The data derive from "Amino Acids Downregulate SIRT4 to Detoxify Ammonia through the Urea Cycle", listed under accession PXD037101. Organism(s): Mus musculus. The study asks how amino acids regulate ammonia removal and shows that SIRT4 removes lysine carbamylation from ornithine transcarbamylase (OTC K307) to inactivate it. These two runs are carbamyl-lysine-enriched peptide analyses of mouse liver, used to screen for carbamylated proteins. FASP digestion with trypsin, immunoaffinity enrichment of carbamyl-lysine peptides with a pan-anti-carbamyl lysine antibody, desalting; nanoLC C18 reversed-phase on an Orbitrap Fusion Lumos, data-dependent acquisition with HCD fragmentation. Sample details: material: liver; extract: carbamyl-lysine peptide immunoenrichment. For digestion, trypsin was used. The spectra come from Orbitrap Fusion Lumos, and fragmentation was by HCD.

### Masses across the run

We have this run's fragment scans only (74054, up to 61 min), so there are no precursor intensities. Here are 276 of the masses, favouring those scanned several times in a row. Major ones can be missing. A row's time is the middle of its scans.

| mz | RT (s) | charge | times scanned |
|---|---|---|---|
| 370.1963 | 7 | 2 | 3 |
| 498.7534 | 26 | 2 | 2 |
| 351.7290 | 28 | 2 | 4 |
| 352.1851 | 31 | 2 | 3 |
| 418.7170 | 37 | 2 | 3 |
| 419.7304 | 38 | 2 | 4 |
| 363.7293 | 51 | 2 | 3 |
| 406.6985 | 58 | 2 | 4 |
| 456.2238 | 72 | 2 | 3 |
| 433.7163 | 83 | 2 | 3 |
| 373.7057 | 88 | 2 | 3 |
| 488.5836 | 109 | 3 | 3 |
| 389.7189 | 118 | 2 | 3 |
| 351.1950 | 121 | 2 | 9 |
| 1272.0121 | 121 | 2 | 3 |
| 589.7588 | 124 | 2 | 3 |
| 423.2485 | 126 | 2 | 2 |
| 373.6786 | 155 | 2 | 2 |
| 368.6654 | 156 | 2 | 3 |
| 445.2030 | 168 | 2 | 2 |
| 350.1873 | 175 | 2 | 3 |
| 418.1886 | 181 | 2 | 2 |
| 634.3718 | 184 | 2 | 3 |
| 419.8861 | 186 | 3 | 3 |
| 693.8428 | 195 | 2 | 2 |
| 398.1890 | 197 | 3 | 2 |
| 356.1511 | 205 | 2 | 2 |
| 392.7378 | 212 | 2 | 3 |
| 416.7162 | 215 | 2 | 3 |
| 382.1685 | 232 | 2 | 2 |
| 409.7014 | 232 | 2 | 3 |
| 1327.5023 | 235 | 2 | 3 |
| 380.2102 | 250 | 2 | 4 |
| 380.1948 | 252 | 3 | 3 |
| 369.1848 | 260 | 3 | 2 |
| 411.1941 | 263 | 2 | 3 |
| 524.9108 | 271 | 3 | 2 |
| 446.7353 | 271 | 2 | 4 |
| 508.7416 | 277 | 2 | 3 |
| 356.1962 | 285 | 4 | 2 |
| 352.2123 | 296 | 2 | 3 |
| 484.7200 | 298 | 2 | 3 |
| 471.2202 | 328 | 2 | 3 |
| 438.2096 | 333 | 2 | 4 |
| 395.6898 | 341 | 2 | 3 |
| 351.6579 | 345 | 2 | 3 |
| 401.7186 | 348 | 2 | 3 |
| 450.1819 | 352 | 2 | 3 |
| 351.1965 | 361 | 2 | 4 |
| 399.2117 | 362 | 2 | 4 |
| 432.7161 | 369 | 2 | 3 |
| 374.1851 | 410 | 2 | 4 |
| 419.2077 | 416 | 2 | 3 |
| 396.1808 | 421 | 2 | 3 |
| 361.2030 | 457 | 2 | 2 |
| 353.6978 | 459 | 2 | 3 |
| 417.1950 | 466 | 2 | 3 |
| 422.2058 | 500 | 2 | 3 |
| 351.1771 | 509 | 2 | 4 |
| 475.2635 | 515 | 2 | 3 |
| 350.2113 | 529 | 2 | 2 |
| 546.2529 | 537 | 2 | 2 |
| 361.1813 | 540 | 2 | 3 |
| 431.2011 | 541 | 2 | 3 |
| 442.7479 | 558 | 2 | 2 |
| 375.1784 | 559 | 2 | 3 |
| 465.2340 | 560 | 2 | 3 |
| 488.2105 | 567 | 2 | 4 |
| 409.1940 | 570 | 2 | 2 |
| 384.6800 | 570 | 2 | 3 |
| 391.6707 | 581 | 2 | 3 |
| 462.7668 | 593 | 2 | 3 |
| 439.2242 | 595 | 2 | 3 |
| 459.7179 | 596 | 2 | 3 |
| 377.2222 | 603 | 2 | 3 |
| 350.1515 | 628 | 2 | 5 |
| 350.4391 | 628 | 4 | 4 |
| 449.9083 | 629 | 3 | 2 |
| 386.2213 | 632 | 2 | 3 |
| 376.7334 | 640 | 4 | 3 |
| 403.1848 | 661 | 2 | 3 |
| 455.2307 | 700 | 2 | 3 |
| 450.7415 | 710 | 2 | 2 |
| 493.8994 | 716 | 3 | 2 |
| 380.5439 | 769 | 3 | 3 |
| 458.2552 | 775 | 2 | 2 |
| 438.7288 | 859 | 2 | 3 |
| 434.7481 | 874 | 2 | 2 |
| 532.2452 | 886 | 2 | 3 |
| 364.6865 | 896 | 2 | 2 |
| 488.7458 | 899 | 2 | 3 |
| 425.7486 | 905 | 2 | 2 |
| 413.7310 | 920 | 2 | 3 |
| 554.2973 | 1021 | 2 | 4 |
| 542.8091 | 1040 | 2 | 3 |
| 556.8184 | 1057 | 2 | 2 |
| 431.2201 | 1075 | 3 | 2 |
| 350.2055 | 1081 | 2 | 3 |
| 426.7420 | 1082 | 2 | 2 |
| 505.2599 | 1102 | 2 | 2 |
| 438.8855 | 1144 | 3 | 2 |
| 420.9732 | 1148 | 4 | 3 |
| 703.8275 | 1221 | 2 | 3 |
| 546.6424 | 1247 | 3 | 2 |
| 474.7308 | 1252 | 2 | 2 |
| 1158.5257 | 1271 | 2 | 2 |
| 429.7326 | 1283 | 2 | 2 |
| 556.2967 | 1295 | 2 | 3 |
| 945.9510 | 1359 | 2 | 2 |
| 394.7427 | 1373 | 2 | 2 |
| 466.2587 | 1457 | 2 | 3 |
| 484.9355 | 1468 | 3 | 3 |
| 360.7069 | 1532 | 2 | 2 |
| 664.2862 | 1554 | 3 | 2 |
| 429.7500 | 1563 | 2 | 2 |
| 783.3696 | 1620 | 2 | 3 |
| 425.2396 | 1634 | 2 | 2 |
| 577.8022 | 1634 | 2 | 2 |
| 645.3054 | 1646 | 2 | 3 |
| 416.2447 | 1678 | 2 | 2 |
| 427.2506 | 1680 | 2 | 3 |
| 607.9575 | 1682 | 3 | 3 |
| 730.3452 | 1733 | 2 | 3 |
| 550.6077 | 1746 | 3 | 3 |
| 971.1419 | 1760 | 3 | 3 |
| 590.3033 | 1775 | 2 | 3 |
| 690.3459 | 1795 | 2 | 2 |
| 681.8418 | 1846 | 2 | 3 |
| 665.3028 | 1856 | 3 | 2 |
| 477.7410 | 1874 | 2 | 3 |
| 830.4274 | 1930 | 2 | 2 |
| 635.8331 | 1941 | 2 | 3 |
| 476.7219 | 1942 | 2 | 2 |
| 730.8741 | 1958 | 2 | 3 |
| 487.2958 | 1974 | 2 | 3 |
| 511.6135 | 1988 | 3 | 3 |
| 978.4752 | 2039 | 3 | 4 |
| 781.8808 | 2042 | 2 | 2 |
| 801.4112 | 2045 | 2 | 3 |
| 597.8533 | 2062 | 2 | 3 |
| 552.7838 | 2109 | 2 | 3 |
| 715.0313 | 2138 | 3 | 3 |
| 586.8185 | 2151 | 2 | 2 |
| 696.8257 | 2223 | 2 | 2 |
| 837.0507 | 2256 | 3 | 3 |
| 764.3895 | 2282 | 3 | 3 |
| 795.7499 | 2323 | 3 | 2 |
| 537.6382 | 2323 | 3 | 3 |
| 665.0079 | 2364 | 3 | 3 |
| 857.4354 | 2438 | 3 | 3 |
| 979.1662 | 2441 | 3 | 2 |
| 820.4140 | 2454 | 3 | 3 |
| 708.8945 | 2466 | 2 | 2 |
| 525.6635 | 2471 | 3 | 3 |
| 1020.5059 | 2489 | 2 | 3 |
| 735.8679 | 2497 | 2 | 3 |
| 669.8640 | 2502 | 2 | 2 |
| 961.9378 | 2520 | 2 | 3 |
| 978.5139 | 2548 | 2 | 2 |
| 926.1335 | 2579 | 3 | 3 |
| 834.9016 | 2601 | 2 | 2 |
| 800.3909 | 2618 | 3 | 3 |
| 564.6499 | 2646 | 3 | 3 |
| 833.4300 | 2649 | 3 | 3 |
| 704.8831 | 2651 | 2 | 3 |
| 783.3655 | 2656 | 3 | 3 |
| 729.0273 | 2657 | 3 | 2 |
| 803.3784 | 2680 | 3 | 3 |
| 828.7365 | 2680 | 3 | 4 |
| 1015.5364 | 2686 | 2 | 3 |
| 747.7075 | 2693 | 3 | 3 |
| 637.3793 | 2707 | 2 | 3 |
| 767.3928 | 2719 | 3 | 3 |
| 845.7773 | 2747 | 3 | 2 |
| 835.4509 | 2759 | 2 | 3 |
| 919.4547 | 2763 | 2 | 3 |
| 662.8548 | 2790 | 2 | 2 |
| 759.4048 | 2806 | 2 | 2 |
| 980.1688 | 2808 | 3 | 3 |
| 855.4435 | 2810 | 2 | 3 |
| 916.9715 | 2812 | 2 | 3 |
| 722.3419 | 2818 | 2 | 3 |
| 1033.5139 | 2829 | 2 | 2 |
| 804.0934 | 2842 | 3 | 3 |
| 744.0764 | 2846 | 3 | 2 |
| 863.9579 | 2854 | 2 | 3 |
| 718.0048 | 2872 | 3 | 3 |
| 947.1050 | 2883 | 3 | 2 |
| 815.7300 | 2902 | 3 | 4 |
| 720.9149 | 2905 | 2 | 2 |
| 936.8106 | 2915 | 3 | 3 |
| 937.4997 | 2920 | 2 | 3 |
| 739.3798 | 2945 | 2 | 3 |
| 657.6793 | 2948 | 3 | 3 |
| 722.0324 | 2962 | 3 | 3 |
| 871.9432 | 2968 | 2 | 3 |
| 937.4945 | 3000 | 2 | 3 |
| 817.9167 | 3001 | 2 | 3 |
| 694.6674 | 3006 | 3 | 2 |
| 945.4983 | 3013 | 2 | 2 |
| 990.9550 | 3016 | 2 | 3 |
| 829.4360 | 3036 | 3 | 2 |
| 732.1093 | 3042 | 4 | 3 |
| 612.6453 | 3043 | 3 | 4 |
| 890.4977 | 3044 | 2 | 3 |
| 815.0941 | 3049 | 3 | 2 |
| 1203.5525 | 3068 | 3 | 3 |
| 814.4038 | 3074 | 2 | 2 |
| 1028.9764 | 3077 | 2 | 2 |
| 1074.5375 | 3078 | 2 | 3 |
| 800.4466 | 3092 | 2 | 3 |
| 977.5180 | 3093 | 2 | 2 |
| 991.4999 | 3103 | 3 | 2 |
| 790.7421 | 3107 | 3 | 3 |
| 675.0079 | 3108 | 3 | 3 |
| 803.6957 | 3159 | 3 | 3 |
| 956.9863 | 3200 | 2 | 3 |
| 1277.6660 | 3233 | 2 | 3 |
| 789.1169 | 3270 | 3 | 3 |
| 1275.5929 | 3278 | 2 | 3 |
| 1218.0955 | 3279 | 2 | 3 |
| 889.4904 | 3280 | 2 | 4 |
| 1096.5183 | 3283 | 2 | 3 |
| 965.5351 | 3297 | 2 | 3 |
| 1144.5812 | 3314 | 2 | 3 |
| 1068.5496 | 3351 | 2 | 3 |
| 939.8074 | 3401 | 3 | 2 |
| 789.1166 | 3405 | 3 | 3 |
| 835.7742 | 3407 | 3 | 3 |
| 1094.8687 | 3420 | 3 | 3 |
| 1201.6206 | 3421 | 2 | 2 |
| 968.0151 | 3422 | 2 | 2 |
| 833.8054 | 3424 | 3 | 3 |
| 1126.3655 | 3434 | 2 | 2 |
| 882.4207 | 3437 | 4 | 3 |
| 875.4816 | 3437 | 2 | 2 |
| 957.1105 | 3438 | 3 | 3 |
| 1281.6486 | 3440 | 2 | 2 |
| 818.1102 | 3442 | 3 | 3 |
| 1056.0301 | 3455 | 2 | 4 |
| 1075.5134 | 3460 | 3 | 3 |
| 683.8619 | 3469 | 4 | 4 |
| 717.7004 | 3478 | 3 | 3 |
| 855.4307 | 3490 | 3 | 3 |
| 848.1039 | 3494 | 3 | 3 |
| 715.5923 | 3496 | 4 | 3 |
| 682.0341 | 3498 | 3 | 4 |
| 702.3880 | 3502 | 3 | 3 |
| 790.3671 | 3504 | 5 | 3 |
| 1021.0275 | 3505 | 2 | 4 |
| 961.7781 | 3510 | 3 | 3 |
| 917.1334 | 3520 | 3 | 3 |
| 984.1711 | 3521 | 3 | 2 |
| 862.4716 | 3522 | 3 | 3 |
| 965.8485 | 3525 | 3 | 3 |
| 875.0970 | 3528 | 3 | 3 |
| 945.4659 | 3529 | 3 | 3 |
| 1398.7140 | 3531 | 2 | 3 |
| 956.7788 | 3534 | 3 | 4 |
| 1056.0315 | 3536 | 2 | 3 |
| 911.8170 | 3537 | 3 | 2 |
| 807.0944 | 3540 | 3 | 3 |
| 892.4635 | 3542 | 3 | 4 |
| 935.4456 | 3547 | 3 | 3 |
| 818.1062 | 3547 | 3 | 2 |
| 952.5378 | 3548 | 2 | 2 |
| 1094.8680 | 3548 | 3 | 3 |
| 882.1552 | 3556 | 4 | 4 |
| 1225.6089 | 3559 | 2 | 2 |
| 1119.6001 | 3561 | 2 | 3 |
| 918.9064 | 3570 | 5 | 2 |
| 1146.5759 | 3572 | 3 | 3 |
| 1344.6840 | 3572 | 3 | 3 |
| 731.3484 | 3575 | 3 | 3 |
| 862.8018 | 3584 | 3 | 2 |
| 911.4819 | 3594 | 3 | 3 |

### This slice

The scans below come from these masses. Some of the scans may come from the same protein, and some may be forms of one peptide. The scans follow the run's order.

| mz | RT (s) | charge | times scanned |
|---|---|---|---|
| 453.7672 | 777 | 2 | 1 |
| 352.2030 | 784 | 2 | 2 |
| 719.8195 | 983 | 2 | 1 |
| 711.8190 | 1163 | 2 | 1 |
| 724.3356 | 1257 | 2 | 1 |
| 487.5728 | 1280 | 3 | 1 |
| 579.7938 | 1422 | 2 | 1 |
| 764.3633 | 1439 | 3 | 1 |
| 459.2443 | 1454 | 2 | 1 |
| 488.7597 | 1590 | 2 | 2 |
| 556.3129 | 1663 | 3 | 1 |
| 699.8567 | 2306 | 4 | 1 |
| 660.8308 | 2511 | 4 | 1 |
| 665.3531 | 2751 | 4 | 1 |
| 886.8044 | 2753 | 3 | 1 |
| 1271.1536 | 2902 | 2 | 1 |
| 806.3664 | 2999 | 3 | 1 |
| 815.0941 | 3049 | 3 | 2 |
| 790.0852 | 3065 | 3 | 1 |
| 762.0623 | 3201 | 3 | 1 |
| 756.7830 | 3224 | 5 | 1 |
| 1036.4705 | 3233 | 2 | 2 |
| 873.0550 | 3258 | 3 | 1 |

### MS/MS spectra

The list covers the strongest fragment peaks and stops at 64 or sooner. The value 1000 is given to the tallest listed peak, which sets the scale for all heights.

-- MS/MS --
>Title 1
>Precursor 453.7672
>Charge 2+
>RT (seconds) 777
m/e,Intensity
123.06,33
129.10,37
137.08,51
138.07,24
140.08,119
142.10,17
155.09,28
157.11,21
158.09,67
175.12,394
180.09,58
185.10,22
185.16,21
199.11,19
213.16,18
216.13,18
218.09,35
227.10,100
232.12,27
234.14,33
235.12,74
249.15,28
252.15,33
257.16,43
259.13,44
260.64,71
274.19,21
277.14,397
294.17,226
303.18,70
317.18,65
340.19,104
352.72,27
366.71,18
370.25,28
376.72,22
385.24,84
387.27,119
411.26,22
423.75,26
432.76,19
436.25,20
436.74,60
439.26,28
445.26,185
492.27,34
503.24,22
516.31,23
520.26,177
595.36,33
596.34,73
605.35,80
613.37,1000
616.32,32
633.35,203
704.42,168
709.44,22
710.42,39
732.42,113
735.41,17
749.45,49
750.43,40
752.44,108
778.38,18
Proposed peptides:
1) HRPELVR (firm)
Source protein: Estradiol 17 beta-dehydrogenase 5 (Akr1c6, P70694) (or a close relative)
Fragment ions:
157.11 → y1-H2O
158.09 → y1-NH3
175.12 → y1
185.16 → int(LV-CO)
199.11 → int(PE-CO)
213.16 → int(LV)
227.10 → int(PE)
257.16 → y2-NH3
260.64 → b4^2
274.19 → y2
277.14 → b2-NH3
294.17 → b2
317.18 → b5^2
340.19 → int(PEL)
366.71 → b6^2
370.25 → y3-NH3
376.72 → y6-NH3^2
385.24 → y6^2
387.27 → y3
439.26 → int(PELV)
445.26 → parent-NH3^2
492.27 → a4
503.24 → b4-NH3
516.31 → y4
520.26 → b4
595.36 → y5-H2O
596.34 → y5-NH3
605.35 → a5
613.37 → y5
616.32 → b5-NH3
633.35 → b5
704.42 → a6
732.42 → b6
752.44 → y6-NH3

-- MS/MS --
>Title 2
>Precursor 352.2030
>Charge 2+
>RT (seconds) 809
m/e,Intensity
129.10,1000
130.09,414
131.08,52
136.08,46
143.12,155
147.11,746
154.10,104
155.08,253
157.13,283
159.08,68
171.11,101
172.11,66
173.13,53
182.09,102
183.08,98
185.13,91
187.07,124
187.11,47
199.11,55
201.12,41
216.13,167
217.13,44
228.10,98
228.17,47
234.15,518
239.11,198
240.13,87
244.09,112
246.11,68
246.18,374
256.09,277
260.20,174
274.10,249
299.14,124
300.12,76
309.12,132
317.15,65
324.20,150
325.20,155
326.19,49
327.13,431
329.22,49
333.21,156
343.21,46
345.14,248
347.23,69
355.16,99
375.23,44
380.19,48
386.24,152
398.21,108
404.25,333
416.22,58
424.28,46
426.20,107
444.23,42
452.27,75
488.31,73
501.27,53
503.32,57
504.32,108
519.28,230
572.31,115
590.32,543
Proposed peptides:
1) IADGTVK (firm)
Source protein: Estradiol 17 beta-dehydrogenase 5 (Akr1c6, P70694)
Fragment ions:
129.10 → y1-H2O
130.09 → y1-NH3
147.11 → y1
157.13 → a2
185.13 → b2
228.17 → y2-H2O
244.09 → int(ADG)
246.18 → y2
256.09 → int(DGT-H2O)
274.10 → int(DGT)
329.22 → y3-H2O
345.14 → int(ADGT)
347.23 → y3
386.24 → y4-H2O
404.25 → y4
501.27 → y5-H2O
519.28 → y5
572.31 → y6-H2O
590.32 → y6

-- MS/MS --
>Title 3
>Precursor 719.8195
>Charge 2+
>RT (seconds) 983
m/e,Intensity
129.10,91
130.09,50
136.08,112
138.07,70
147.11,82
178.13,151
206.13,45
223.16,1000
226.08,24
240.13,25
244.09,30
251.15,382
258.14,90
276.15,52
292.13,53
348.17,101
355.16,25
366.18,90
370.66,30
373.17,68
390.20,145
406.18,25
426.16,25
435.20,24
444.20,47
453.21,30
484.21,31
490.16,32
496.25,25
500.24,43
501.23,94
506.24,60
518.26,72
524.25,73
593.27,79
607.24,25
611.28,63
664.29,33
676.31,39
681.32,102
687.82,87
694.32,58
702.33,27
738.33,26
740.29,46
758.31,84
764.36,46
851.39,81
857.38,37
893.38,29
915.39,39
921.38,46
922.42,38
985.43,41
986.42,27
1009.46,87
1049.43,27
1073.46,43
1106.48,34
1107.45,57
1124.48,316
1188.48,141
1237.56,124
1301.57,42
Proposed peptides:
1) HIDSASM[+15.9949]YQNEK (firm)
Source protein: Estradiol 17 beta-dehydrogenase 5 (Akr1c6, P70694)
Fragment ions:
129.10 → y1-H2O
130.09 → y1-NH3
136.08 → imm. Y
147.11 → y1
223.16 → a2
226.08 → int(NE-H2O)
244.09 → int(NE)
251.15 → b2
258.14 → y2-H2O
276.15 → y2
292.13 → int(YQ)
348.17 → b3-H2O
366.18 → b3
370.66 → b7-H2O^2
373.17 → y3-NH3
390.20 → y3
435.20 → b4-H2O
453.21 → b4
496.25 → a5
500.24 → y4-H2O
501.23 → y4-NH3
506.24 → b5-H2O
518.26 → y4
524.25 → b5
593.27 → b6-H2O
611.28 → b6
664.29 → y5-NH3
681.32 → y5
687.82 → parent-CH4SO^2
694.32 → b7-CH4SO
740.29 → b7-H2O
758.31 → b7
764.36 → y6-CH4SO
851.39 → y7-CH4SO
857.38 → b8-CH4SO
893.38 → a8
915.39 → y7
921.38 → b8
922.42 → y8-CH4SO
985.43 → b9-CH4SO
986.42 → y8
1009.46 → y9-CH4SO
1049.43 → b9
1073.46 → y9
1124.48 → y10-CH4SO
1188.48 → y10
1237.56 → y11-CH4SO
1301.57 → y11

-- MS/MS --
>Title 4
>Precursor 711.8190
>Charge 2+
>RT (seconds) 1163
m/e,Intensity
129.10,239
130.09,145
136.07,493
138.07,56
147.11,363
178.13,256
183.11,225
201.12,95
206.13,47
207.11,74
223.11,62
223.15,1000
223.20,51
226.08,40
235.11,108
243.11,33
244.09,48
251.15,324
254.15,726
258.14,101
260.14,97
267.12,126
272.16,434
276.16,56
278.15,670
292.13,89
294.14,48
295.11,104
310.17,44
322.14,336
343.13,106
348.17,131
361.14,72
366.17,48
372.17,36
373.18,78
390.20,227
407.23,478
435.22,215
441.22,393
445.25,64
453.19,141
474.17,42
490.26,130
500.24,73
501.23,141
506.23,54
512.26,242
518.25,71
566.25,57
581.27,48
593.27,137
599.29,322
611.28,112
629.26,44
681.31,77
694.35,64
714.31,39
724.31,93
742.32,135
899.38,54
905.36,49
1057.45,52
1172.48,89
Compared with scan 3, the neutral mass is about 16.00 Da lighter. Recurring here: scan 3's b2, b3, b6, y1, y2, y3, y4 and y5. Shifted by that mass: that scan's b7 to 742.32, b8 to 905.36, y7 to 899.38, y9 to 1057.45, y10 to 1172.48.
Proposed peptides:
1) HIDSASMYQNEK (firm)
Source protein: Estradiol 17 beta-dehydrogenase 5 (Akr1c6, P70694)
Fragment ions:
129.10 → y1-H2O
130.09 → y1-NH3
136.07 → imm. Y
147.11 → y1
223.15 → a2
251.15 → b2
258.14 → y2-H2O
276.16 → y2
348.17 → b3-H2O
366.17 → b3
390.20 → y3
453.19 → b8^2
500.24 → y4-H2O
501.23 → y4-NH3
506.23 → b5-H2O
518.25 → y4
593.27 → b6-H2O
611.28 → b6
681.31 → y5
714.31 → a7
724.31 → b7-H2O
742.32 → b7
899.38 → y7
905.36 → b8
1057.45 → y9
1172.48 → y10

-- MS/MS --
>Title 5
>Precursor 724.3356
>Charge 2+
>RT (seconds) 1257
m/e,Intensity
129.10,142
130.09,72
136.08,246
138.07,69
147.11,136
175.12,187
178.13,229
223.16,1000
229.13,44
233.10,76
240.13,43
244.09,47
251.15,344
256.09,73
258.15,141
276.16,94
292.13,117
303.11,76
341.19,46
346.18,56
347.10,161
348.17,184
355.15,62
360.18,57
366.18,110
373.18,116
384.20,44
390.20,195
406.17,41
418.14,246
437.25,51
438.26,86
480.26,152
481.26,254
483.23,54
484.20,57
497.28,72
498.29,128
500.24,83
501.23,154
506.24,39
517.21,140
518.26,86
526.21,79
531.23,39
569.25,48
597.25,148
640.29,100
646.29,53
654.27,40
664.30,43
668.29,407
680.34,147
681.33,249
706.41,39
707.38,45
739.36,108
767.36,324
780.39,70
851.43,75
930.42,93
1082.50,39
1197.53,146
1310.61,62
Proposed peptides:
1) HIDC[+57.0215]AAVYQNEK (firm)
Source protein: a variant or close relative of Estradiol 17 beta-dehydrogenase 5 (Akr1c6, P70694)
Fragment ions:
129.10 → y1-H2O
130.09 → y1-NH3
136.08 → imm. Y
147.11 → y1
223.16 → a2
244.09 → int(NE)
251.15 → b2
258.15 → y2-H2O
276.16 → y2
292.13 → int(YQ)
303.11 → int(C[+57.0215]AA)
347.10 → int(DC[+57.0215]A)
348.17 → b3-H2O
366.18 → b3
373.18 → y3-NH3
390.20 → y3
406.17 → int(YQN)
418.14 → int(DC[+57.0215]AA)
500.24 → y4-H2O
501.23 → y4-NH3
518.26 → y4
526.21 → b4
569.25 → a5
597.25 → b5
640.29 → a6
664.30 → y5-NH3
668.29 → b6
681.33 → y5
739.36 → a7
767.36 → b7
780.39 → y6
851.43 → y7
930.42 → b8
1082.50 → y9
1197.53 → y10
1310.61 → y11

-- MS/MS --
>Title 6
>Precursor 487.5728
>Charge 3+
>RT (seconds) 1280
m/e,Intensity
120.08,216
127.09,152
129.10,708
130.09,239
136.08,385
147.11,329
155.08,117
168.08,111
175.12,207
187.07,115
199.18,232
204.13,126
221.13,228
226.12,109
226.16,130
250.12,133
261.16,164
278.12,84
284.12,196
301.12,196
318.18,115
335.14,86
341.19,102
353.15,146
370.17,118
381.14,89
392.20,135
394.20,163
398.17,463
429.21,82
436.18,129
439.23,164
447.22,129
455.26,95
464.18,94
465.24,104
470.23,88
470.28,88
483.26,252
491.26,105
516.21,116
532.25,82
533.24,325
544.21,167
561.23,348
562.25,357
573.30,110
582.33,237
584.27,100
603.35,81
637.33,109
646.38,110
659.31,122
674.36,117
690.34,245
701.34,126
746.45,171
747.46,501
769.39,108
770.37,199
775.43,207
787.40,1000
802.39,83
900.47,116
Proposed peptides:
1) PGENYLPKDENGK (firm)
Source protein: Estradiol 17 beta-dehydrogenase 5 (Akr1c6, P70694)
Fragment ions:
127.09 → a2
129.10 → y1-H2O
130.09 → y1-NH3
136.08 → imm. Y
147.11 → y1
155.08 → b2
187.07 → int(GE)
204.13 → y2
226.16 → int(PK)
284.12 → b3
318.18 → y3
370.17 → a4
381.14 → b4-NH3
394.20 → y7^2
398.17 → b4
429.21 → y4-H2O
447.22 → y4
464.18 → int(GENY)
533.24 → a5
544.21 → b5-NH3
561.23 → b5
562.25 → y5
690.34 → y6
769.39 → y7-H2O
770.37 → y7-NH3
787.40 → y7
900.47 → y8

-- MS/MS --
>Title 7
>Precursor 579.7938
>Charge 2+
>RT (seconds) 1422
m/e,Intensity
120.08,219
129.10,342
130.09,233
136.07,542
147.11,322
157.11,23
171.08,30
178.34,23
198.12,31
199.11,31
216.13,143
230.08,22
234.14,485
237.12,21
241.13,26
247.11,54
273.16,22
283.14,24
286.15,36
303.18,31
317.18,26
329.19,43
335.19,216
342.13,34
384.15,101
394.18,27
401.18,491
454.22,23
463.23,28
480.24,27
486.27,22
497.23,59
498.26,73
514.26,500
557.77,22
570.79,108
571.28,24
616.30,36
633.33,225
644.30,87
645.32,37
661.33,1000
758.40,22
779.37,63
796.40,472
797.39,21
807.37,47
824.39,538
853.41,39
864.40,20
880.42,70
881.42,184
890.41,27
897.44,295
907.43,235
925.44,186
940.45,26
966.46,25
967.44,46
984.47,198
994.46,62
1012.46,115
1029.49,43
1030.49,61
Proposed peptides:
1) REDIFYTSK (firm)
Source protein: Estradiol 17 beta-dehydrogenase 5 (Akr1c6, P70694) (or a close relative)
Fragment ions:
120.08 → imm. F
129.10 → y1-H2O
130.09 → y1-NH3
136.07 → imm. Y
147.11 → y1
216.13 → y2-H2O
234.14 → y2
286.15 → b2
317.18 → y3-H2O
335.19 → y3
384.15 → b3-NH3
401.18 → b3
454.22 → b7-H2O^2
463.23 → b7^2
480.24 → y4-H2O
486.27 → a4
497.23 → b4-NH3
498.26 → y4
514.26 → b4
570.79 → parent-H2O^2
571.28 → parent-NH3^2
633.33 → a5
644.30 → b5-NH3
645.32 → y5
661.33 → b5
758.40 → y6
796.40 → a6
807.37 → b6-NH3
824.39 → b6
897.44 → a7
907.43 → b7-H2O
925.44 → b7
984.47 → y8-H2O
994.46 → b8-H2O
1012.46 → b8

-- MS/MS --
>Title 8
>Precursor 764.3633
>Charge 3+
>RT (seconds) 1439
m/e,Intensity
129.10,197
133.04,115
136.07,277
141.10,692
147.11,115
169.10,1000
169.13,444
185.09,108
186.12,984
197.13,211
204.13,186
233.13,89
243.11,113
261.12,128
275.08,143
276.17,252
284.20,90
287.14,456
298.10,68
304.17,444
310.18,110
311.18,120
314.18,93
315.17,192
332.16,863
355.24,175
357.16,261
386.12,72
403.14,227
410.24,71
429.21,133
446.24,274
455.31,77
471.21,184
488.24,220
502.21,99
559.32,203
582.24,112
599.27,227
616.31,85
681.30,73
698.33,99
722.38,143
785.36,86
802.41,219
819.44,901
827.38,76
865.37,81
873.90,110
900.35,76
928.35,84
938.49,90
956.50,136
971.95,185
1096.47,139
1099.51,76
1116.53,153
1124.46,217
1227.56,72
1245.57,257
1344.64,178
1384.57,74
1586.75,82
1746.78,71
Proposed peptides:
1) YK[+57.0215]PVC[+57.0215]NQVEC[+57.0215]HPYLNQGK (tentative)
2) [+57.0215]-YKPVC[+57.0215]NQVEC[+57.0215]HPYLNQGK (speculative)
Source protein: Estradiol 17 beta-dehydrogenase 5 (Akr1c6, P70694), if the peptide is right
Fragment ions for the leading candidate:
129.10 → y1-H2O
133.04 → imm. C(cam)
136.07 → imm. Y
147.11 → y1
186.12 → y2-H2O
204.13 → y2
314.18 → y3-H2O
315.17 → y3-NH3
332.16 → b2-NH3
357.16 → int(PVC[+57.0215])
403.14 → int(C[+57.0215]NQ)
429.21 → b3-NH3
446.24 → b3
471.21 → int(PVC[+57.0215]N)
502.21 → int(VC[+57.0215]NQ)
559.32 → y5
599.27 → int(PVC[+57.0215]NQ)
616.31 → int(PYLNQ)
698.33 → int(PVC[+57.0215]NQV)
722.38 → y6
785.36 → b12^2
802.41 → y7-NH3
819.44 → y7
865.37 → y14-NH3^2
873.90 → y14^2
956.50 → y8
971.95 → y16^2
1099.51 → y9-NH3
1116.53 → y9
1227.56 → y10-H2O
1245.57 → y10
1344.64 → y11
1586.75 → y13
1746.78 → y14

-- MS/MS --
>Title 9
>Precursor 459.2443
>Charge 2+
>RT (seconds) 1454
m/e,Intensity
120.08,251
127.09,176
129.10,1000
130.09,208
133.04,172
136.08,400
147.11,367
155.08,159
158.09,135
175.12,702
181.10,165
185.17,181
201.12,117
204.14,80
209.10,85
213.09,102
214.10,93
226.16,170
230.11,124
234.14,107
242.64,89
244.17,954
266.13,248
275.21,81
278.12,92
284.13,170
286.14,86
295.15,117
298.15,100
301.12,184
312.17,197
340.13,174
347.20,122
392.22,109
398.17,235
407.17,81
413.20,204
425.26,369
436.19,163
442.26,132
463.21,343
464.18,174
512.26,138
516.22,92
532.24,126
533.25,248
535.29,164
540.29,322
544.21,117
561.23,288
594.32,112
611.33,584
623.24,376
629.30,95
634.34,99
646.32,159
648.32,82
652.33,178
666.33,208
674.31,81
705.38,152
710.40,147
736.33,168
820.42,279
Relative to scan 6, the neutral mass is about 543.22 Da lighter. Shared peaks include that scan's b2, b3, b4, b5 and y1.
Proposed peptides:
1) PGENYLPK (good)
Source protein: Estradiol 17 beta-dehydrogenase 5 (Akr1c6, P70694)
Fragment ions:
127.09 → a2
129.10 → y1-H2O
130.09 → y1-NH3
136.08 → imm. Y
147.11 → y1
155.08 → b2
226.16 → y2-H2O
244.17 → y2
284.13 → b3
398.17 → b4
544.21 → b5-NH3
561.23 → b5
646.32 → a6
674.31 → b6
820.42 → y7

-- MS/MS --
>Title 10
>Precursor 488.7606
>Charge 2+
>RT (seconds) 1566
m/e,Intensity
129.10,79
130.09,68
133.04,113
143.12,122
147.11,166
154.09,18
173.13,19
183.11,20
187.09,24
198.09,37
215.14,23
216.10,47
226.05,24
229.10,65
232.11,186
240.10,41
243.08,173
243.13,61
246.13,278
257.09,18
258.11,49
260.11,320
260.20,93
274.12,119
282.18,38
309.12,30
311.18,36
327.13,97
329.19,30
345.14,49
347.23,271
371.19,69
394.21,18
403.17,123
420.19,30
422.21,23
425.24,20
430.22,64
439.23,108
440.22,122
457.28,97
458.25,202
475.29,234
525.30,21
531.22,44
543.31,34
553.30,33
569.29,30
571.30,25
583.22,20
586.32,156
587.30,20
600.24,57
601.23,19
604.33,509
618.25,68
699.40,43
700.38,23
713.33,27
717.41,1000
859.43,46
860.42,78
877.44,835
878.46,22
Proposed peptides:
1) VC[+57.0215]LEQSLK (firm)
Source protein: Estradiol 17 beta-dehydrogenase 5 (Akr1c6, P70694)
Fragment ions:
129.10 → y1-H2O
130.09 → y1-NH3
133.04 → imm. C(cam)
147.11 → y1
198.09 → int(QS-H2O)
215.14 → int(LE-CO)
216.10 → int(QS)
232.11 → a2
240.10 → int(EQ-H2O)
243.13 → int(LE)
246.13 → int(C[+57.0215]L-CO)
258.11 → int(EQ)
260.11 → b2
260.20 → y2
274.12 → int(C[+57.0215]L)
327.13 → int(EQS-H2O)
345.14 → int(EQS)
347.23 → y3
371.19 → int(LEQ)
403.17 → int(C[+57.0215]LE)
430.22 → y7-H2O^2
439.23 → y7^2
457.28 → y4-H2O
475.29 → y4
531.22 → int(C[+57.0215]LEQ)
586.32 → y5-H2O
587.30 → y5-NH3
604.33 → y5
699.40 → y6-H2O
700.38 → y6-NH3
717.41 → y6
859.43 → y7-H2O
860.42 → y7-NH3
877.44 → y7

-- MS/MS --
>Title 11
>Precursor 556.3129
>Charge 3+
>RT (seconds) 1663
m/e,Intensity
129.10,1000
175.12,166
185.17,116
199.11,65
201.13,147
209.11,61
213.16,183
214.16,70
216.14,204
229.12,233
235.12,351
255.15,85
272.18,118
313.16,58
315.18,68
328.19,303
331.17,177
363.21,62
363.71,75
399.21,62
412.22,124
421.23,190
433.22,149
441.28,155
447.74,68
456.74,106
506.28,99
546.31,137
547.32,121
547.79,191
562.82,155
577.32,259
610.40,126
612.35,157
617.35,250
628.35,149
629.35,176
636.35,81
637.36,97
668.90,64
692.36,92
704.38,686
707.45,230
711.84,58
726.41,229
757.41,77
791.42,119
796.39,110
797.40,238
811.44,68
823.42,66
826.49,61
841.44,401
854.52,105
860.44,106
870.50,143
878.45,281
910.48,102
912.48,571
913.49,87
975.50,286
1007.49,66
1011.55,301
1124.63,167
Proposed peptides:
1) SKDIVLVAHSALGSNR (firm)
Source protein: a variant or close relative of Estradiol 17 beta-dehydrogenase 5 (Akr1c6, P70694)
Fragment ions:
175.12 → y1
185.17 → int(IV-CO)
199.11 → b2-NH3
201.13 → int(DI-CO)
209.11 → int(AH)
213.16 → int(IV)
216.14 → b2
229.12 → int(DI)
313.16 → b3-H2O
328.19 → int(DIV)
331.17 → b3
412.22 → y8-H2O^2
421.23 → y8^2
433.22 → y4
441.28 → int(DIVL)
447.74 → y9-H2O^2
456.74 → y9^2
506.28 → y10^2
546.31 → y5
562.82 → y11^2
612.35 → y12^2
617.35 → y6
668.90 → y13^2
704.38 → y7
726.41 → y14^2
823.42 → y8-H2O
841.44 → y8
912.48 → y9
1011.55 → y10
1124.63 → y11

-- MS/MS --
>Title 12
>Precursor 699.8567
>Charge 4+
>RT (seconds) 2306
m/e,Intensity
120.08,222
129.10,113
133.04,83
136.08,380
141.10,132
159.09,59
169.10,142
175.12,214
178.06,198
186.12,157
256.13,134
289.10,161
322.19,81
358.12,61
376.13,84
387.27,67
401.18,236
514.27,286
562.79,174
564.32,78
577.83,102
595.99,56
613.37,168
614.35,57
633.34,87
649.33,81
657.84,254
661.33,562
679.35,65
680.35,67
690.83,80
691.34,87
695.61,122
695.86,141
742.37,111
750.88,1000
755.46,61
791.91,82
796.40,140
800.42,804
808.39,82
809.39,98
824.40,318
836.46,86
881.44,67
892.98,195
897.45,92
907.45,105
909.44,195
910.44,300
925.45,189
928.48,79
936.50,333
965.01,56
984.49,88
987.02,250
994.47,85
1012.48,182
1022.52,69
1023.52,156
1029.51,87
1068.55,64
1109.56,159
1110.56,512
Against scan 7, the neutral mass is about 1637.82 Da heavier. Shared peaks include scan 7's b3, b4, b5, b6, b7 and b8.
Proposed peptides:
1) REDIFYTSK[+57.0215]VWC[+57.0215]TFHRPELVR (good)
Source protein: Estradiol 17 beta-dehydrogenase 5 (Akr1c6, P70694)
Fragment ions:
120.08 → imm. F
133.04 → imm. C(cam)
136.08 → imm. Y
159.09 → imm. W
175.12 → y1
387.27 → y3
401.18 → b3
514.27 → b4
577.83 → y9^2
613.37 → y5
633.34 → a5
649.33 → y10-NH3^2
657.84 → y10^2
661.33 → b5
695.61 → parent-NH3^4
695.86 → parent-NH3^4 isotope
742.37 → y11-NH3^2
750.88 → y11^2
791.91 → y12-NH3^2
796.40 → a6
800.42 → y12^2
824.40 → b6
892.98 → y13^2
897.45 → a7
925.45 → b7
936.50 → y14^2
984.49 → a8
987.02 → y15^2
994.47 → b8-H2O
1012.48 → b8
1068.55 → y16^2

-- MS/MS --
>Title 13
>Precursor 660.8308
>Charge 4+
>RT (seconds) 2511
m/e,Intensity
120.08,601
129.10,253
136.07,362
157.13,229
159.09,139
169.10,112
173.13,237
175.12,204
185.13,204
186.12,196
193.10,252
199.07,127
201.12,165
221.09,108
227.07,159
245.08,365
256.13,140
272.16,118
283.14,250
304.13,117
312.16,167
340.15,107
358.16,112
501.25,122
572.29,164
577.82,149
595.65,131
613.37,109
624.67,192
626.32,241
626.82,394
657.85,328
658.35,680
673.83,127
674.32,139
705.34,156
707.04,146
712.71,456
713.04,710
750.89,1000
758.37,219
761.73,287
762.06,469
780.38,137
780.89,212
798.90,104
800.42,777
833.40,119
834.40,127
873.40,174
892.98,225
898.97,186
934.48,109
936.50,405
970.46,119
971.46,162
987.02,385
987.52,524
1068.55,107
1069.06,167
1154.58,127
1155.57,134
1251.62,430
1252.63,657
Relative to scan 12, the neutral mass is about 156.10 Da lighter. The peaks in common include scan 12's y9^2, y10^2, y11^2, y12^2, y13^2, y14^2, y15^2 and y16^2. Moved by the same mass: that scan's b3 to 245.08 (b2 here), b4 to 358.16 (b3 here).
Proposed peptides:
1) EDIFYTSK[+57.0215]VWC[+57.0215]TFHRPELVR (good)
Source protein: Estradiol 17 beta-dehydrogenase 5 (Akr1c6, P70694)
Fragment ions:
120.08 → imm. F
136.07 → imm. Y
159.09 → imm. W
175.12 → y1
227.07 → b2-H2O
245.08 → b2
340.15 → b3-H2O
358.16 → b3
577.82 → y9^2
595.65 → y13^3
613.37 → y5
624.67 → y14^3
657.85 → y10^2
658.35 → y15^3
712.71 → y16^3
713.04 → y16^3 isotope
750.89 → y11^2
761.73 → y17^3
762.06 → y17^3 isotope
800.42 → y12^2
892.98 → y13^2
936.50 → y14^2
987.02 → y15^2
987.52 → y15^2 isotope
1068.55 → y16^2
1069.06 → y16^2 isotope

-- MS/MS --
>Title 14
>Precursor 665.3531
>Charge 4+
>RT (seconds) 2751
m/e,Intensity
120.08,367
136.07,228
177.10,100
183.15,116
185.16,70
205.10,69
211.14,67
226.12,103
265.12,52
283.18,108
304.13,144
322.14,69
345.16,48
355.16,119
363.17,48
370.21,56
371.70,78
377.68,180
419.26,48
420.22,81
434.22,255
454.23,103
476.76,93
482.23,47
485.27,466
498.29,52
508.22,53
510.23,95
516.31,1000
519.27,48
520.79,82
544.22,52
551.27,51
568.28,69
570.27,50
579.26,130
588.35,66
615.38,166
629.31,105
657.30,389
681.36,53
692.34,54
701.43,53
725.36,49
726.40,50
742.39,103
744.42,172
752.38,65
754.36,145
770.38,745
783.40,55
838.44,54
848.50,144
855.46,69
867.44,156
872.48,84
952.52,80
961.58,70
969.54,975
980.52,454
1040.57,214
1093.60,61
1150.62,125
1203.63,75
Proposed peptides:
1) LSDGHFIPILGFGTYAPQEVPK[+57.0215]SK (tentative)
2) LSDGHFIPILGFGTYAPQEVPKSK[+57.0215] (speculative)
Source protein: Estradiol 17 beta-dehydrogenase 5 (Akr1c6, P70694), if the peptide is right
Fragment ions for the leading candidate:
120.08 → imm. F
136.07 → imm. Y
177.10 → int(GF-CO)
183.15 → int(IP-CO)
205.10 → int(GF)
211.14 → int(IP)
226.12 → int(PQ)
265.12 → int(TY)
283.18 → int(PK[+57.0215])
322.14 → int(GTY)
355.16 → b4-H2O
370.21 → int(PK[+57.0215]S)
419.26 → y3
434.22 → b8^2
454.23 → int(PQEV)
482.23 → a5
485.27 → y8^2
510.23 → b5
516.31 → y4
520.79 → y9^2
615.38 → y5
629.31 → a6
657.30 → b6
681.36 → y12^2
742.39 → a7
744.42 → y6
752.38 → b7-H2O
770.38 → b7
783.40 → y14^2
855.46 → y7-NH3
867.44 → b8
872.48 → y7
952.52 → y8-NH3
969.54 → y8
980.52 → b9
1040.57 → y9
1093.60 → b10
1150.62 → b11
1203.63 → y10

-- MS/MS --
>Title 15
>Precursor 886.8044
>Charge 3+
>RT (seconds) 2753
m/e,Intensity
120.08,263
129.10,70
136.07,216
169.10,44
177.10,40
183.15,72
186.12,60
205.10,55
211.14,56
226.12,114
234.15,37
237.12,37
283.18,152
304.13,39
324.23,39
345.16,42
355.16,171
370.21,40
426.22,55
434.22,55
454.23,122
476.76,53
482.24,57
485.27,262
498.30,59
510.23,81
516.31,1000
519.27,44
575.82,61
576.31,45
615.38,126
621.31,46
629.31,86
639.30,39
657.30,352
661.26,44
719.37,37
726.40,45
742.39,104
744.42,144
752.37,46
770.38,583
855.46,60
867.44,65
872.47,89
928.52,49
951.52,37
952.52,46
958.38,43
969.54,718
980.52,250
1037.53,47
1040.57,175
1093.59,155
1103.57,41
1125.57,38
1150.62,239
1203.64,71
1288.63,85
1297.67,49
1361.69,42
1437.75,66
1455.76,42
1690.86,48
Proposed peptides:
1) LSDGHFIPILGFGTYAPQEVPK[+57.0215]SK (fair)
Source protein: Estradiol 17 beta-dehydrogenase 5 (Akr1c6, P70694), if the peptide is right
Fragment ions:
120.08 → imm. F
129.10 → y1-H2O
136.07 → imm. Y
169.10 → int(AP)
177.10 → int(GF-CO)
183.15 → int(IP-CO)
205.10 → int(GF)
211.14 → int(IP)
226.12 → int(PQ)
234.15 → y2
283.18 → int(PK[+57.0215])
324.23 → int(IPI)
355.16 → b4-H2O
370.21 → int(PK[+57.0215]S)
434.22 → b8^2
454.23 → int(PQEV)
476.76 → y8-NH3^2
482.24 → a5
485.27 → y8^2
498.30 → y4-H2O
510.23 → b5
516.31 → y4
575.82 → b11^2
615.38 → y5
629.31 → a6
657.30 → b6
742.39 → a7
744.42 → y6
752.37 → b7-H2O
770.38 → b7
855.46 → y7-NH3
867.44 → b8
872.47 → y7
951.52 → y8-H2O
952.52 → a9
969.54 → y8
980.52 → b9
1040.57 → y9
1093.59 → b10
1150.62 → b11
1203.64 → y10
1297.67 → b12
1361.69 → y12
1437.75 → b14-H2O
1455.76 → b14

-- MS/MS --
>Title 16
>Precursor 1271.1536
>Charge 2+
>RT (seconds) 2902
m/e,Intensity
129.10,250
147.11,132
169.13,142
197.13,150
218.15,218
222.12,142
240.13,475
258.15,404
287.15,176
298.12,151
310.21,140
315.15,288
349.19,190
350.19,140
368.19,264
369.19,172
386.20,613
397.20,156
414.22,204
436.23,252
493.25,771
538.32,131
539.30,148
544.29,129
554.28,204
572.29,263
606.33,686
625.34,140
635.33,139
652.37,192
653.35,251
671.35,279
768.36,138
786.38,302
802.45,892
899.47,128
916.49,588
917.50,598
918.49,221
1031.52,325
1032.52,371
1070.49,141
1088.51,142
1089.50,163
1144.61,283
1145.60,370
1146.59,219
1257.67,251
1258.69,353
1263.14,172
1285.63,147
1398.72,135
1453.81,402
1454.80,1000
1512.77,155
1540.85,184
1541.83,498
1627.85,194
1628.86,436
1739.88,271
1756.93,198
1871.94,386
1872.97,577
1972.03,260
Proposed peptides:
1) EKQWVDQSSPVLLDNPVLGSMAK (firm)
Source protein: Estradiol 17 beta-dehydrogenase 5 (Akr1c6, P70694)
Fragment ions:
129.10 → y1-H2O
147.11 → y1
169.13 → int(PV-CO)
197.13 → int(PV)
218.15 → y2
240.13 → b2-H2O
258.15 → b2
287.15 → int(QW-CO)
310.21 → int(PVL)
315.15 → int(QW)
349.19 → y3
368.19 → b3-H2O
386.20 → b3
414.22 → int(QWV)
436.23 → y4
493.25 → y5
544.29 → a4
554.28 → b4-H2O
572.29 → b4
606.33 → y6
652.37 → int(PVLLDN)
653.35 → b5-H2O
671.35 → b5
768.36 → b6-H2O
786.38 → b6
802.45 → y8
899.47 → y9-NH3
916.49 → y9
917.50 → y9 isotope
1031.52 → y10
1032.52 → y10 isotope
1070.49 → b9-H2O
1088.51 → b9
1144.61 → y11
1145.60 → y11 isotope
1257.67 → y12
1453.81 → y14
1540.85 → y15
1739.88 → b15

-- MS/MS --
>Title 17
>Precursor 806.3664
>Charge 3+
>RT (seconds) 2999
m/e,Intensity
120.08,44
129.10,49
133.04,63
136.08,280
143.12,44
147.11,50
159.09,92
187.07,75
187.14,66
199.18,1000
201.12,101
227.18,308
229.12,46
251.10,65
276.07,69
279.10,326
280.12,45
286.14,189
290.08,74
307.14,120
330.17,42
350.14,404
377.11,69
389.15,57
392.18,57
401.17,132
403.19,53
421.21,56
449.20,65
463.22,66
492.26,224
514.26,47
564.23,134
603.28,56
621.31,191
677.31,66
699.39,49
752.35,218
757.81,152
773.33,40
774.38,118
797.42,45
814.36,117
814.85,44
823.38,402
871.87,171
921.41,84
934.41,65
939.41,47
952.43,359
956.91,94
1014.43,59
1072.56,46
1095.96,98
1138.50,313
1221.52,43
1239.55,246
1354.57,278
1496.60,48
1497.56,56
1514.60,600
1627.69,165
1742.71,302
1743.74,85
Proposed peptides:
1) LIYDAVDIC[+57.0215]DTWEAMEK[+57.0215]C[+57.0215]K (good)
Source protein: Estradiol 17 beta-dehydrogenase 5 (Akr1c6, P70694)
Fragment ions:
129.10 → y1-H2O
133.04 → imm. C(cam)
136.08 → imm. Y
147.11 → y1
159.09 → imm. W
187.07 → int(DA)
199.18 → a2
201.12 → int(DI-CO)
227.18 → b2
229.12 → int(DI)
251.10 → int(YD-CO)
276.07 → int(C[+57.0215]D)
279.10 → int(YD)
286.14 → int(DAV)
307.14 → y2
350.14 → int(YDA)
377.11 → int(C[+57.0215]DT)
389.15 → int(DIC[+57.0215])
392.18 → int(IYD)
401.17 → int(DAVD)
403.19 → y6-H2O^2
449.20 → int(YDAV)
463.22 → int(IYDA)
492.26 → y3
621.31 → y4
752.35 → y5
757.81 → y11^2
814.36 → y12^2
823.38 → y6
871.87 → y13^2
921.41 → y14^2
934.41 → y7-H2O
952.43 → y7
956.91 → y15^2
1014.43 → y16^2
1095.96 → y17^2
1138.50 → y8
1239.55 → y9
1354.57 → y10
1496.60 → y11-H2O
1497.56 → y11-NH3
1514.60 → y11
1627.69 → y12
1742.71 → y13

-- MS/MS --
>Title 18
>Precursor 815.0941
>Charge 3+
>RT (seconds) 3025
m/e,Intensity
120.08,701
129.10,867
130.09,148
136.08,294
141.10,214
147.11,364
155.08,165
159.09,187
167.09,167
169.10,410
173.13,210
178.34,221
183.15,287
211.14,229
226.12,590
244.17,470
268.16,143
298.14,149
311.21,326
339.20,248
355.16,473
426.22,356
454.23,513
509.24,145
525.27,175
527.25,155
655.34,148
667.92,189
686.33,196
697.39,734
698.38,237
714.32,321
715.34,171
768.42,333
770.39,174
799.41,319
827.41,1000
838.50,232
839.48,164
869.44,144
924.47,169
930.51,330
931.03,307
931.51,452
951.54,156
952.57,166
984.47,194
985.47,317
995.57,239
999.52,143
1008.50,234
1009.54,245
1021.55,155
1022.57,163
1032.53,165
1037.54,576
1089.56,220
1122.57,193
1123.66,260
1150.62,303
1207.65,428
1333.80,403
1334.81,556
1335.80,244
Proposed peptides:
1) LSDGH[+57.0215]FIPILGFGTYAPQEVPK (speculative)
2) [+57.0215]-LSDGHFIPILGFGTYAPQEVPK (speculative)
Source protein: Estradiol 17 beta-dehydrogenase 5 (Akr1c6, P70694), if the peptide is right
Fragment ions for the leading candidate:
120.08 → imm. F
129.10 → y1-H2O
130.09 → y1-NH3
136.08 → imm. Y
147.11 → y1
173.13 → a2
244.17 → y2
298.14 → b3-H2O
355.16 → b4-H2O
454.23 → int(PQEV)
686.33 → a6
697.39 → y6
714.32 → b6
768.42 → y7
799.41 → a7
827.41 → b7
924.47 → b8
930.51 → y17-NH3^2
1032.53 → y9
1037.54 → b9
1089.56 → y10
1150.62 → b10
1207.65 → b11

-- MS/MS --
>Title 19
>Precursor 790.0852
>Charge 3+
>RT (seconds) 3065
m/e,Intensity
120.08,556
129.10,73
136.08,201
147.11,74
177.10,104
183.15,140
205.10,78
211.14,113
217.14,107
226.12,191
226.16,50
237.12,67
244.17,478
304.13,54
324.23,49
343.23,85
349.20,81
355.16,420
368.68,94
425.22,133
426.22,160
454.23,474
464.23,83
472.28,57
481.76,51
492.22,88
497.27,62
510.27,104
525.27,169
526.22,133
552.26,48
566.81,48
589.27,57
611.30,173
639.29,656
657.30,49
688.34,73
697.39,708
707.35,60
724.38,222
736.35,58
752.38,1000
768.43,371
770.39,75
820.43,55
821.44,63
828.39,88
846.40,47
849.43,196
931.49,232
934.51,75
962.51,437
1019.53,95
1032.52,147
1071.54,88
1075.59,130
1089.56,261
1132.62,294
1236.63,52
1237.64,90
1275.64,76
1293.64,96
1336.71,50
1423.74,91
Proposed peptides: none found

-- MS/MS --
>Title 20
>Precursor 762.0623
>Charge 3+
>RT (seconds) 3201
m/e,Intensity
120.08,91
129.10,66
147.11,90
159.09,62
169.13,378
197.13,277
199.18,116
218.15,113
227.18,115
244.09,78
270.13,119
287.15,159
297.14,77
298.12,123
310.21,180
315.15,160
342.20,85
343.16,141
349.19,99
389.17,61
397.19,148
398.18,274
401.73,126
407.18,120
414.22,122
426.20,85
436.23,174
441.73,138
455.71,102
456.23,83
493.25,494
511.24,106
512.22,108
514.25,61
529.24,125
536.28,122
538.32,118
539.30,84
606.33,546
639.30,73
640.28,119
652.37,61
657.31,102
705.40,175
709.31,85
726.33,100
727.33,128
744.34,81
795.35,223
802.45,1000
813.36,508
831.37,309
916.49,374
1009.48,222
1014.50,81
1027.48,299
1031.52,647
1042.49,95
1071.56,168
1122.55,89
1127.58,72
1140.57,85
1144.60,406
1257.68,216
Relative to scan 16, this peptide measures about 257.13 Da lighter. Shared peaks include scan 16's y4, y5, y6, y8, y9, y10, y11 and y12. Moved by the same mass: that scan's b5 to 414.22 (b3 here), b6 to 529.24 (b4 here), b9 to 831.37 (b7 here).
Proposed peptides:
1) QWVDQSSPVLLDNPVLGSMAK (firm)
Source protein: Estradiol 17 beta-dehydrogenase 5 (Akr1c6, P70694)
Fragment ions:
129.10 → y1-H2O
147.11 → y1
159.09 → imm. W
169.13 → int(PV-CO)
197.13 → int(PV)
199.18 → int(LL-CO)
218.15 → y2
227.18 → int(LL)
244.09 → int(DQ)
287.15 → a2
297.14 → b2-H2O
298.12 → b2-NH3
310.21 → int(PVL)
315.15 → b2
342.20 → int(LLD)
343.16 → int(VDQ)
349.19 → y3
397.19 → b3-NH3
401.73 → y8^2
414.22 → b3
426.20 → int(DNPV)
436.23 → y4
493.25 → y5
511.24 → b4-H2O
512.22 → b4-NH3
529.24 → b4
538.32 → int(PVLLD)
606.33 → y6
639.30 → b5-H2O
640.28 → b5-NH3
652.37 → int(PVLLDN)
657.31 → b5
705.40 → y7
726.33 → b6-H2O
744.34 → b6
802.45 → y8
813.36 → b7-H2O
831.37 → b7
916.49 → y9
1009.48 → b9-H2O
1014.50 → y10-NH3
1027.48 → b9
1031.52 → y10
1122.55 → b10-H2O
1127.58 → y11-NH3
1140.57 → b10
1144.60 → y11
1257.68 → y12

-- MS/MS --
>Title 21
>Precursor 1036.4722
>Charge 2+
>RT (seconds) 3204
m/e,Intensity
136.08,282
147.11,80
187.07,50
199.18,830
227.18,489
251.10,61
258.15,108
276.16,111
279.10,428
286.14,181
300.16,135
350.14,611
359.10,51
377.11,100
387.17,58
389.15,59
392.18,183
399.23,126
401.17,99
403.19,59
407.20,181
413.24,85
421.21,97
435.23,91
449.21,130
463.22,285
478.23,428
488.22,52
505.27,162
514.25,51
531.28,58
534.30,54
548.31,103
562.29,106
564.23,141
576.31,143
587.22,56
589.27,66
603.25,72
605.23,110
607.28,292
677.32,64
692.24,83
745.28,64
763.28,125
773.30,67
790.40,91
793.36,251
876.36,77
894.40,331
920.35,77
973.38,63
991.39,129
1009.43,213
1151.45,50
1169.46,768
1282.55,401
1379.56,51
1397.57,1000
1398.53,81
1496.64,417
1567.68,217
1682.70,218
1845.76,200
Relative to scan 17, the neutral mass is about 345.15 Da lighter. The peaks in common include that scan's b2 and y1. Shifted by that mass: that scan's y4 to 276.16 (y2 here), y5 to 407.20 (y3 here), y6 to 478.23 (y4 here), y7 to 607.28 (y5 here), y8 to 793.36 (y6 here).
Proposed peptides:
1) LIYDAVDIC[+57.0215]DTWEAMEK (firm)
Source protein: Estradiol 17 beta-dehydrogenase 5 (Akr1c6, P70694)
Fragment ions:
136.08 → imm. Y
147.11 → y1
187.07 → int(DA)
199.18 → a2
227.18 → b2
251.10 → int(YD-CO)
258.15 → y2-H2O
276.16 → y2
279.10 → int(YD)
286.14 → int(DAV)
350.14 → int(YDA)
359.10 → int(C[+57.0215]DT-H2O)
377.11 → int(C[+57.0215]DT)
389.15 → int(DIC[+57.0215])
392.18 → int(IYD)
399.23 → int(AVDI)
401.17 → int(DAVD)
407.20 → y3
449.21 → int(YDAV)
463.22 → int(IYDA)
478.23 → y4
488.22 → int(VDIC[+57.0215])
505.27 → b4
548.31 → a5
576.31 → b5
589.27 → y5-H2O
607.28 → y5
790.40 → b7
793.36 → y6
894.40 → y7
1009.43 → y8
1151.45 → y9-H2O
1169.46 → y9
1282.55 → y10
1379.56 → y11-H2O
1397.57 → y11
1496.64 → y12
1567.68 → y13
1682.70 → y14
1845.76 → y15

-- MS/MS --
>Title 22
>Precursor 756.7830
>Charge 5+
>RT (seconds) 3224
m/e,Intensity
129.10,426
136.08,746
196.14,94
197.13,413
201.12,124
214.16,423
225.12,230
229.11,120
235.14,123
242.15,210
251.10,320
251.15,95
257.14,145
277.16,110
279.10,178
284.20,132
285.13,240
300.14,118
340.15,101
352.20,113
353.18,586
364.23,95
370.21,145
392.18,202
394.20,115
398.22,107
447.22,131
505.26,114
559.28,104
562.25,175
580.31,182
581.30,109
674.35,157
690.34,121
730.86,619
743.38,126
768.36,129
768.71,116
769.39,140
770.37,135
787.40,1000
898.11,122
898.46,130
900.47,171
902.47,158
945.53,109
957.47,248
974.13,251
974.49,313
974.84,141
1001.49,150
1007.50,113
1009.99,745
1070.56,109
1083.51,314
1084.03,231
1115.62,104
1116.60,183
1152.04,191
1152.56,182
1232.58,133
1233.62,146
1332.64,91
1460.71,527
Compared with scan 6, this peptide measures about 2319.18 Da heavier. Shared peaks include that scan's y4, y5, y6, y7, y7^2 and y8.
Proposed peptides:
1) QLQLDYVDLYLIHFPMAMKPGENYLPKDENGK (good)
Source protein: Estradiol 17 beta-dehydrogenase 5 (Akr1c6, P70694)
Fragment ions:
129.10 → y1-H2O
136.08 → imm. Y
214.16 → a2
225.12 → b2-NH3
242.15 → b2
251.10 → int(DY-CO)
257.14 → int(HF-CO)
277.16 → int(LY)
279.10 → int(DY)
285.13 → int(HF)
352.20 → b3-H2O
353.18 → b3-NH3
364.23 → int(LIH)
370.21 → b3
392.18 → int(LDY)
394.20 → y7^2
398.22 → int(IHF)
447.22 → y4
505.26 → int(DLYL)
559.28 → int(PMAMK)
562.25 → y5
580.31 → b5-H2O
581.30 → b5-NH3
690.34 → y6
730.86 → y13^2
743.38 → b6-H2O
768.36 → y20^3
769.39 → y7-H2O
770.37 → y7-NH3
787.40 → y7
898.11 → y23^3
900.47 → y8
957.47 → b8-H2O
974.13 → y25^3
1001.49 → y18-NH3^2
1009.99 → y18^2
1070.56 → b9-H2O
1083.51 → y19^2
1152.04 → y20^2
1233.62 → b10-H2O
1460.71 → y13

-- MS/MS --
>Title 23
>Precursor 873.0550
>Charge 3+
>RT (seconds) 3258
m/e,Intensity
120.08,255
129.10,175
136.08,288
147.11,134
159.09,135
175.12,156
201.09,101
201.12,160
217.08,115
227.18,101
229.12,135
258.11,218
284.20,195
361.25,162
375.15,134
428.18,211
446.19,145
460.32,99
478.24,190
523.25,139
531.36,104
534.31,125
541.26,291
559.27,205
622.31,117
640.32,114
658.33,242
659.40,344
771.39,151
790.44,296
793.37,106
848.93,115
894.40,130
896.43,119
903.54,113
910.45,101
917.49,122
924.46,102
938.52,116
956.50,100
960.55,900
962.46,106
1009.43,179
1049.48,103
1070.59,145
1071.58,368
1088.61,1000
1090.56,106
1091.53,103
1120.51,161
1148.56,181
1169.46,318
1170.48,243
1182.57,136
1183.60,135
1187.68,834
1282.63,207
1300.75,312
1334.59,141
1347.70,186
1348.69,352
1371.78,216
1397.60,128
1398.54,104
Proposed peptides:
1) DEN[+0.9840]GKLIYDAVDIC[+57.0215]DTWEAMEK at M+1 (fair)
Source protein: Estradiol 17 beta-dehydrogenase 5 (Akr1c6, P70694), if the peptide is right
Fragment ions:
129.10 → y1-H2O
136.08 → imm. Y
147.11 → y1
159.09 → imm. W
217.08 → a2
478.24 → y4
771.39 → b7
894.40 → y7
1009.43 → y8
1049.48 → b9
1091.53 → y18-H2O^2
1120.51 → b10
1169.46 → y9
1334.59 → b12
1397.60 → y11

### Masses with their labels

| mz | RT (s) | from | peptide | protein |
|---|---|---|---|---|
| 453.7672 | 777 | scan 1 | HRPELVR | Akr1c6 (or a close relative) |
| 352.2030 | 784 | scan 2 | IADGTVK | Akr1c6 |
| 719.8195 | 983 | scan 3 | HIDSASM[+15.9949]YQNEK | Akr1c6 |
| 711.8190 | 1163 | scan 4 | HIDSASMYQNEK | Akr1c6 |
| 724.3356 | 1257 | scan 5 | HIDC[+57.0215]AAVYQNEK | a variant or close relative of Akr1c6 |
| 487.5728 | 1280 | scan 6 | PGENYLPKDENGK | Akr1c6 |
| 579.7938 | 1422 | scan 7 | REDIFYTSK | Akr1c6 (or a close relative) |
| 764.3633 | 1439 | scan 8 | YK[+57.0215]PVC[+57.0215]NQVEC[+57.0215]HPYLNQGK (only a guess) | Akr1c6, if the peptide is right |
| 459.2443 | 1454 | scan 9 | PGENYLPK | Akr1c6 |
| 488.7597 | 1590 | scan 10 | VC[+57.0215]LEQSLK | Akr1c6 |
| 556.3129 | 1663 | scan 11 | SKDIVLVAHSALGSNR | a variant or close relative of Akr1c6 |
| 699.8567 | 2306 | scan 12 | REDIFYTSK[+57.0215]VWC[+57.0215]TFHRPELVR | Akr1c6 |
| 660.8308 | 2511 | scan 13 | EDIFYTSK[+57.0215]VWC[+57.0215]TFHRPELVR | Akr1c6 |
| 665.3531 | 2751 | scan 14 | LSDGHFIPILGFGTYAPQEVPK[+57.0215]SK (uncertain) | Akr1c6, if the peptide is right |
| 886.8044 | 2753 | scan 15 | LSDGHFIPILGFGTYAPQEVPK[+57.0215]SK (uncertain) | Akr1c6, if the peptide is right |
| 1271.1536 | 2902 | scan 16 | EKQWVDQSSPVLLDNPVLGSMAK | Akr1c6 |
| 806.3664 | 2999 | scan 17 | LIYDAVDIC[+57.0215]DTWEAMEK[+57.0215]C[+57.0215]K | Akr1c6 |
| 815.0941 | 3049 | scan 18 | LSDGH[+57.0215]FIPILGFGTYAPQEVPK (only a guess) | Akr1c6, if the peptide is right |
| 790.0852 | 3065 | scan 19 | unknown | - |
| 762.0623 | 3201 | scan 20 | QWVDQSSPVLLDNPVLGSMAK | Akr1c6 |
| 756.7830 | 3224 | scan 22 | QLQLDYVDLYLIHFPMAMKPGENYLPKDENGK | Akr1c6 |
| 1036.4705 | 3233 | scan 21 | LIYDAVDIC[+57.0215]DTWEAMEK | Akr1c6 |
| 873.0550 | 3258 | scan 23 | DEN[+0.9840]GKLIYDAVDIC[+57.0215]DTWEAMEK at M+1 (uncertain) | Akr1c6, if the peptide is right |

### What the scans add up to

- Scans 1, 2, 3, 4, 5, 6, 7, 9, 10, 11, 12, 13, 16, 17, 20, 21 and 22: 16 peptides of Estradiol 17 beta-dehydrogenase 5 (Akr1c6, P70694) or of its close relatives. Scans 8, 14, 15, 18 and 23 may belong here too.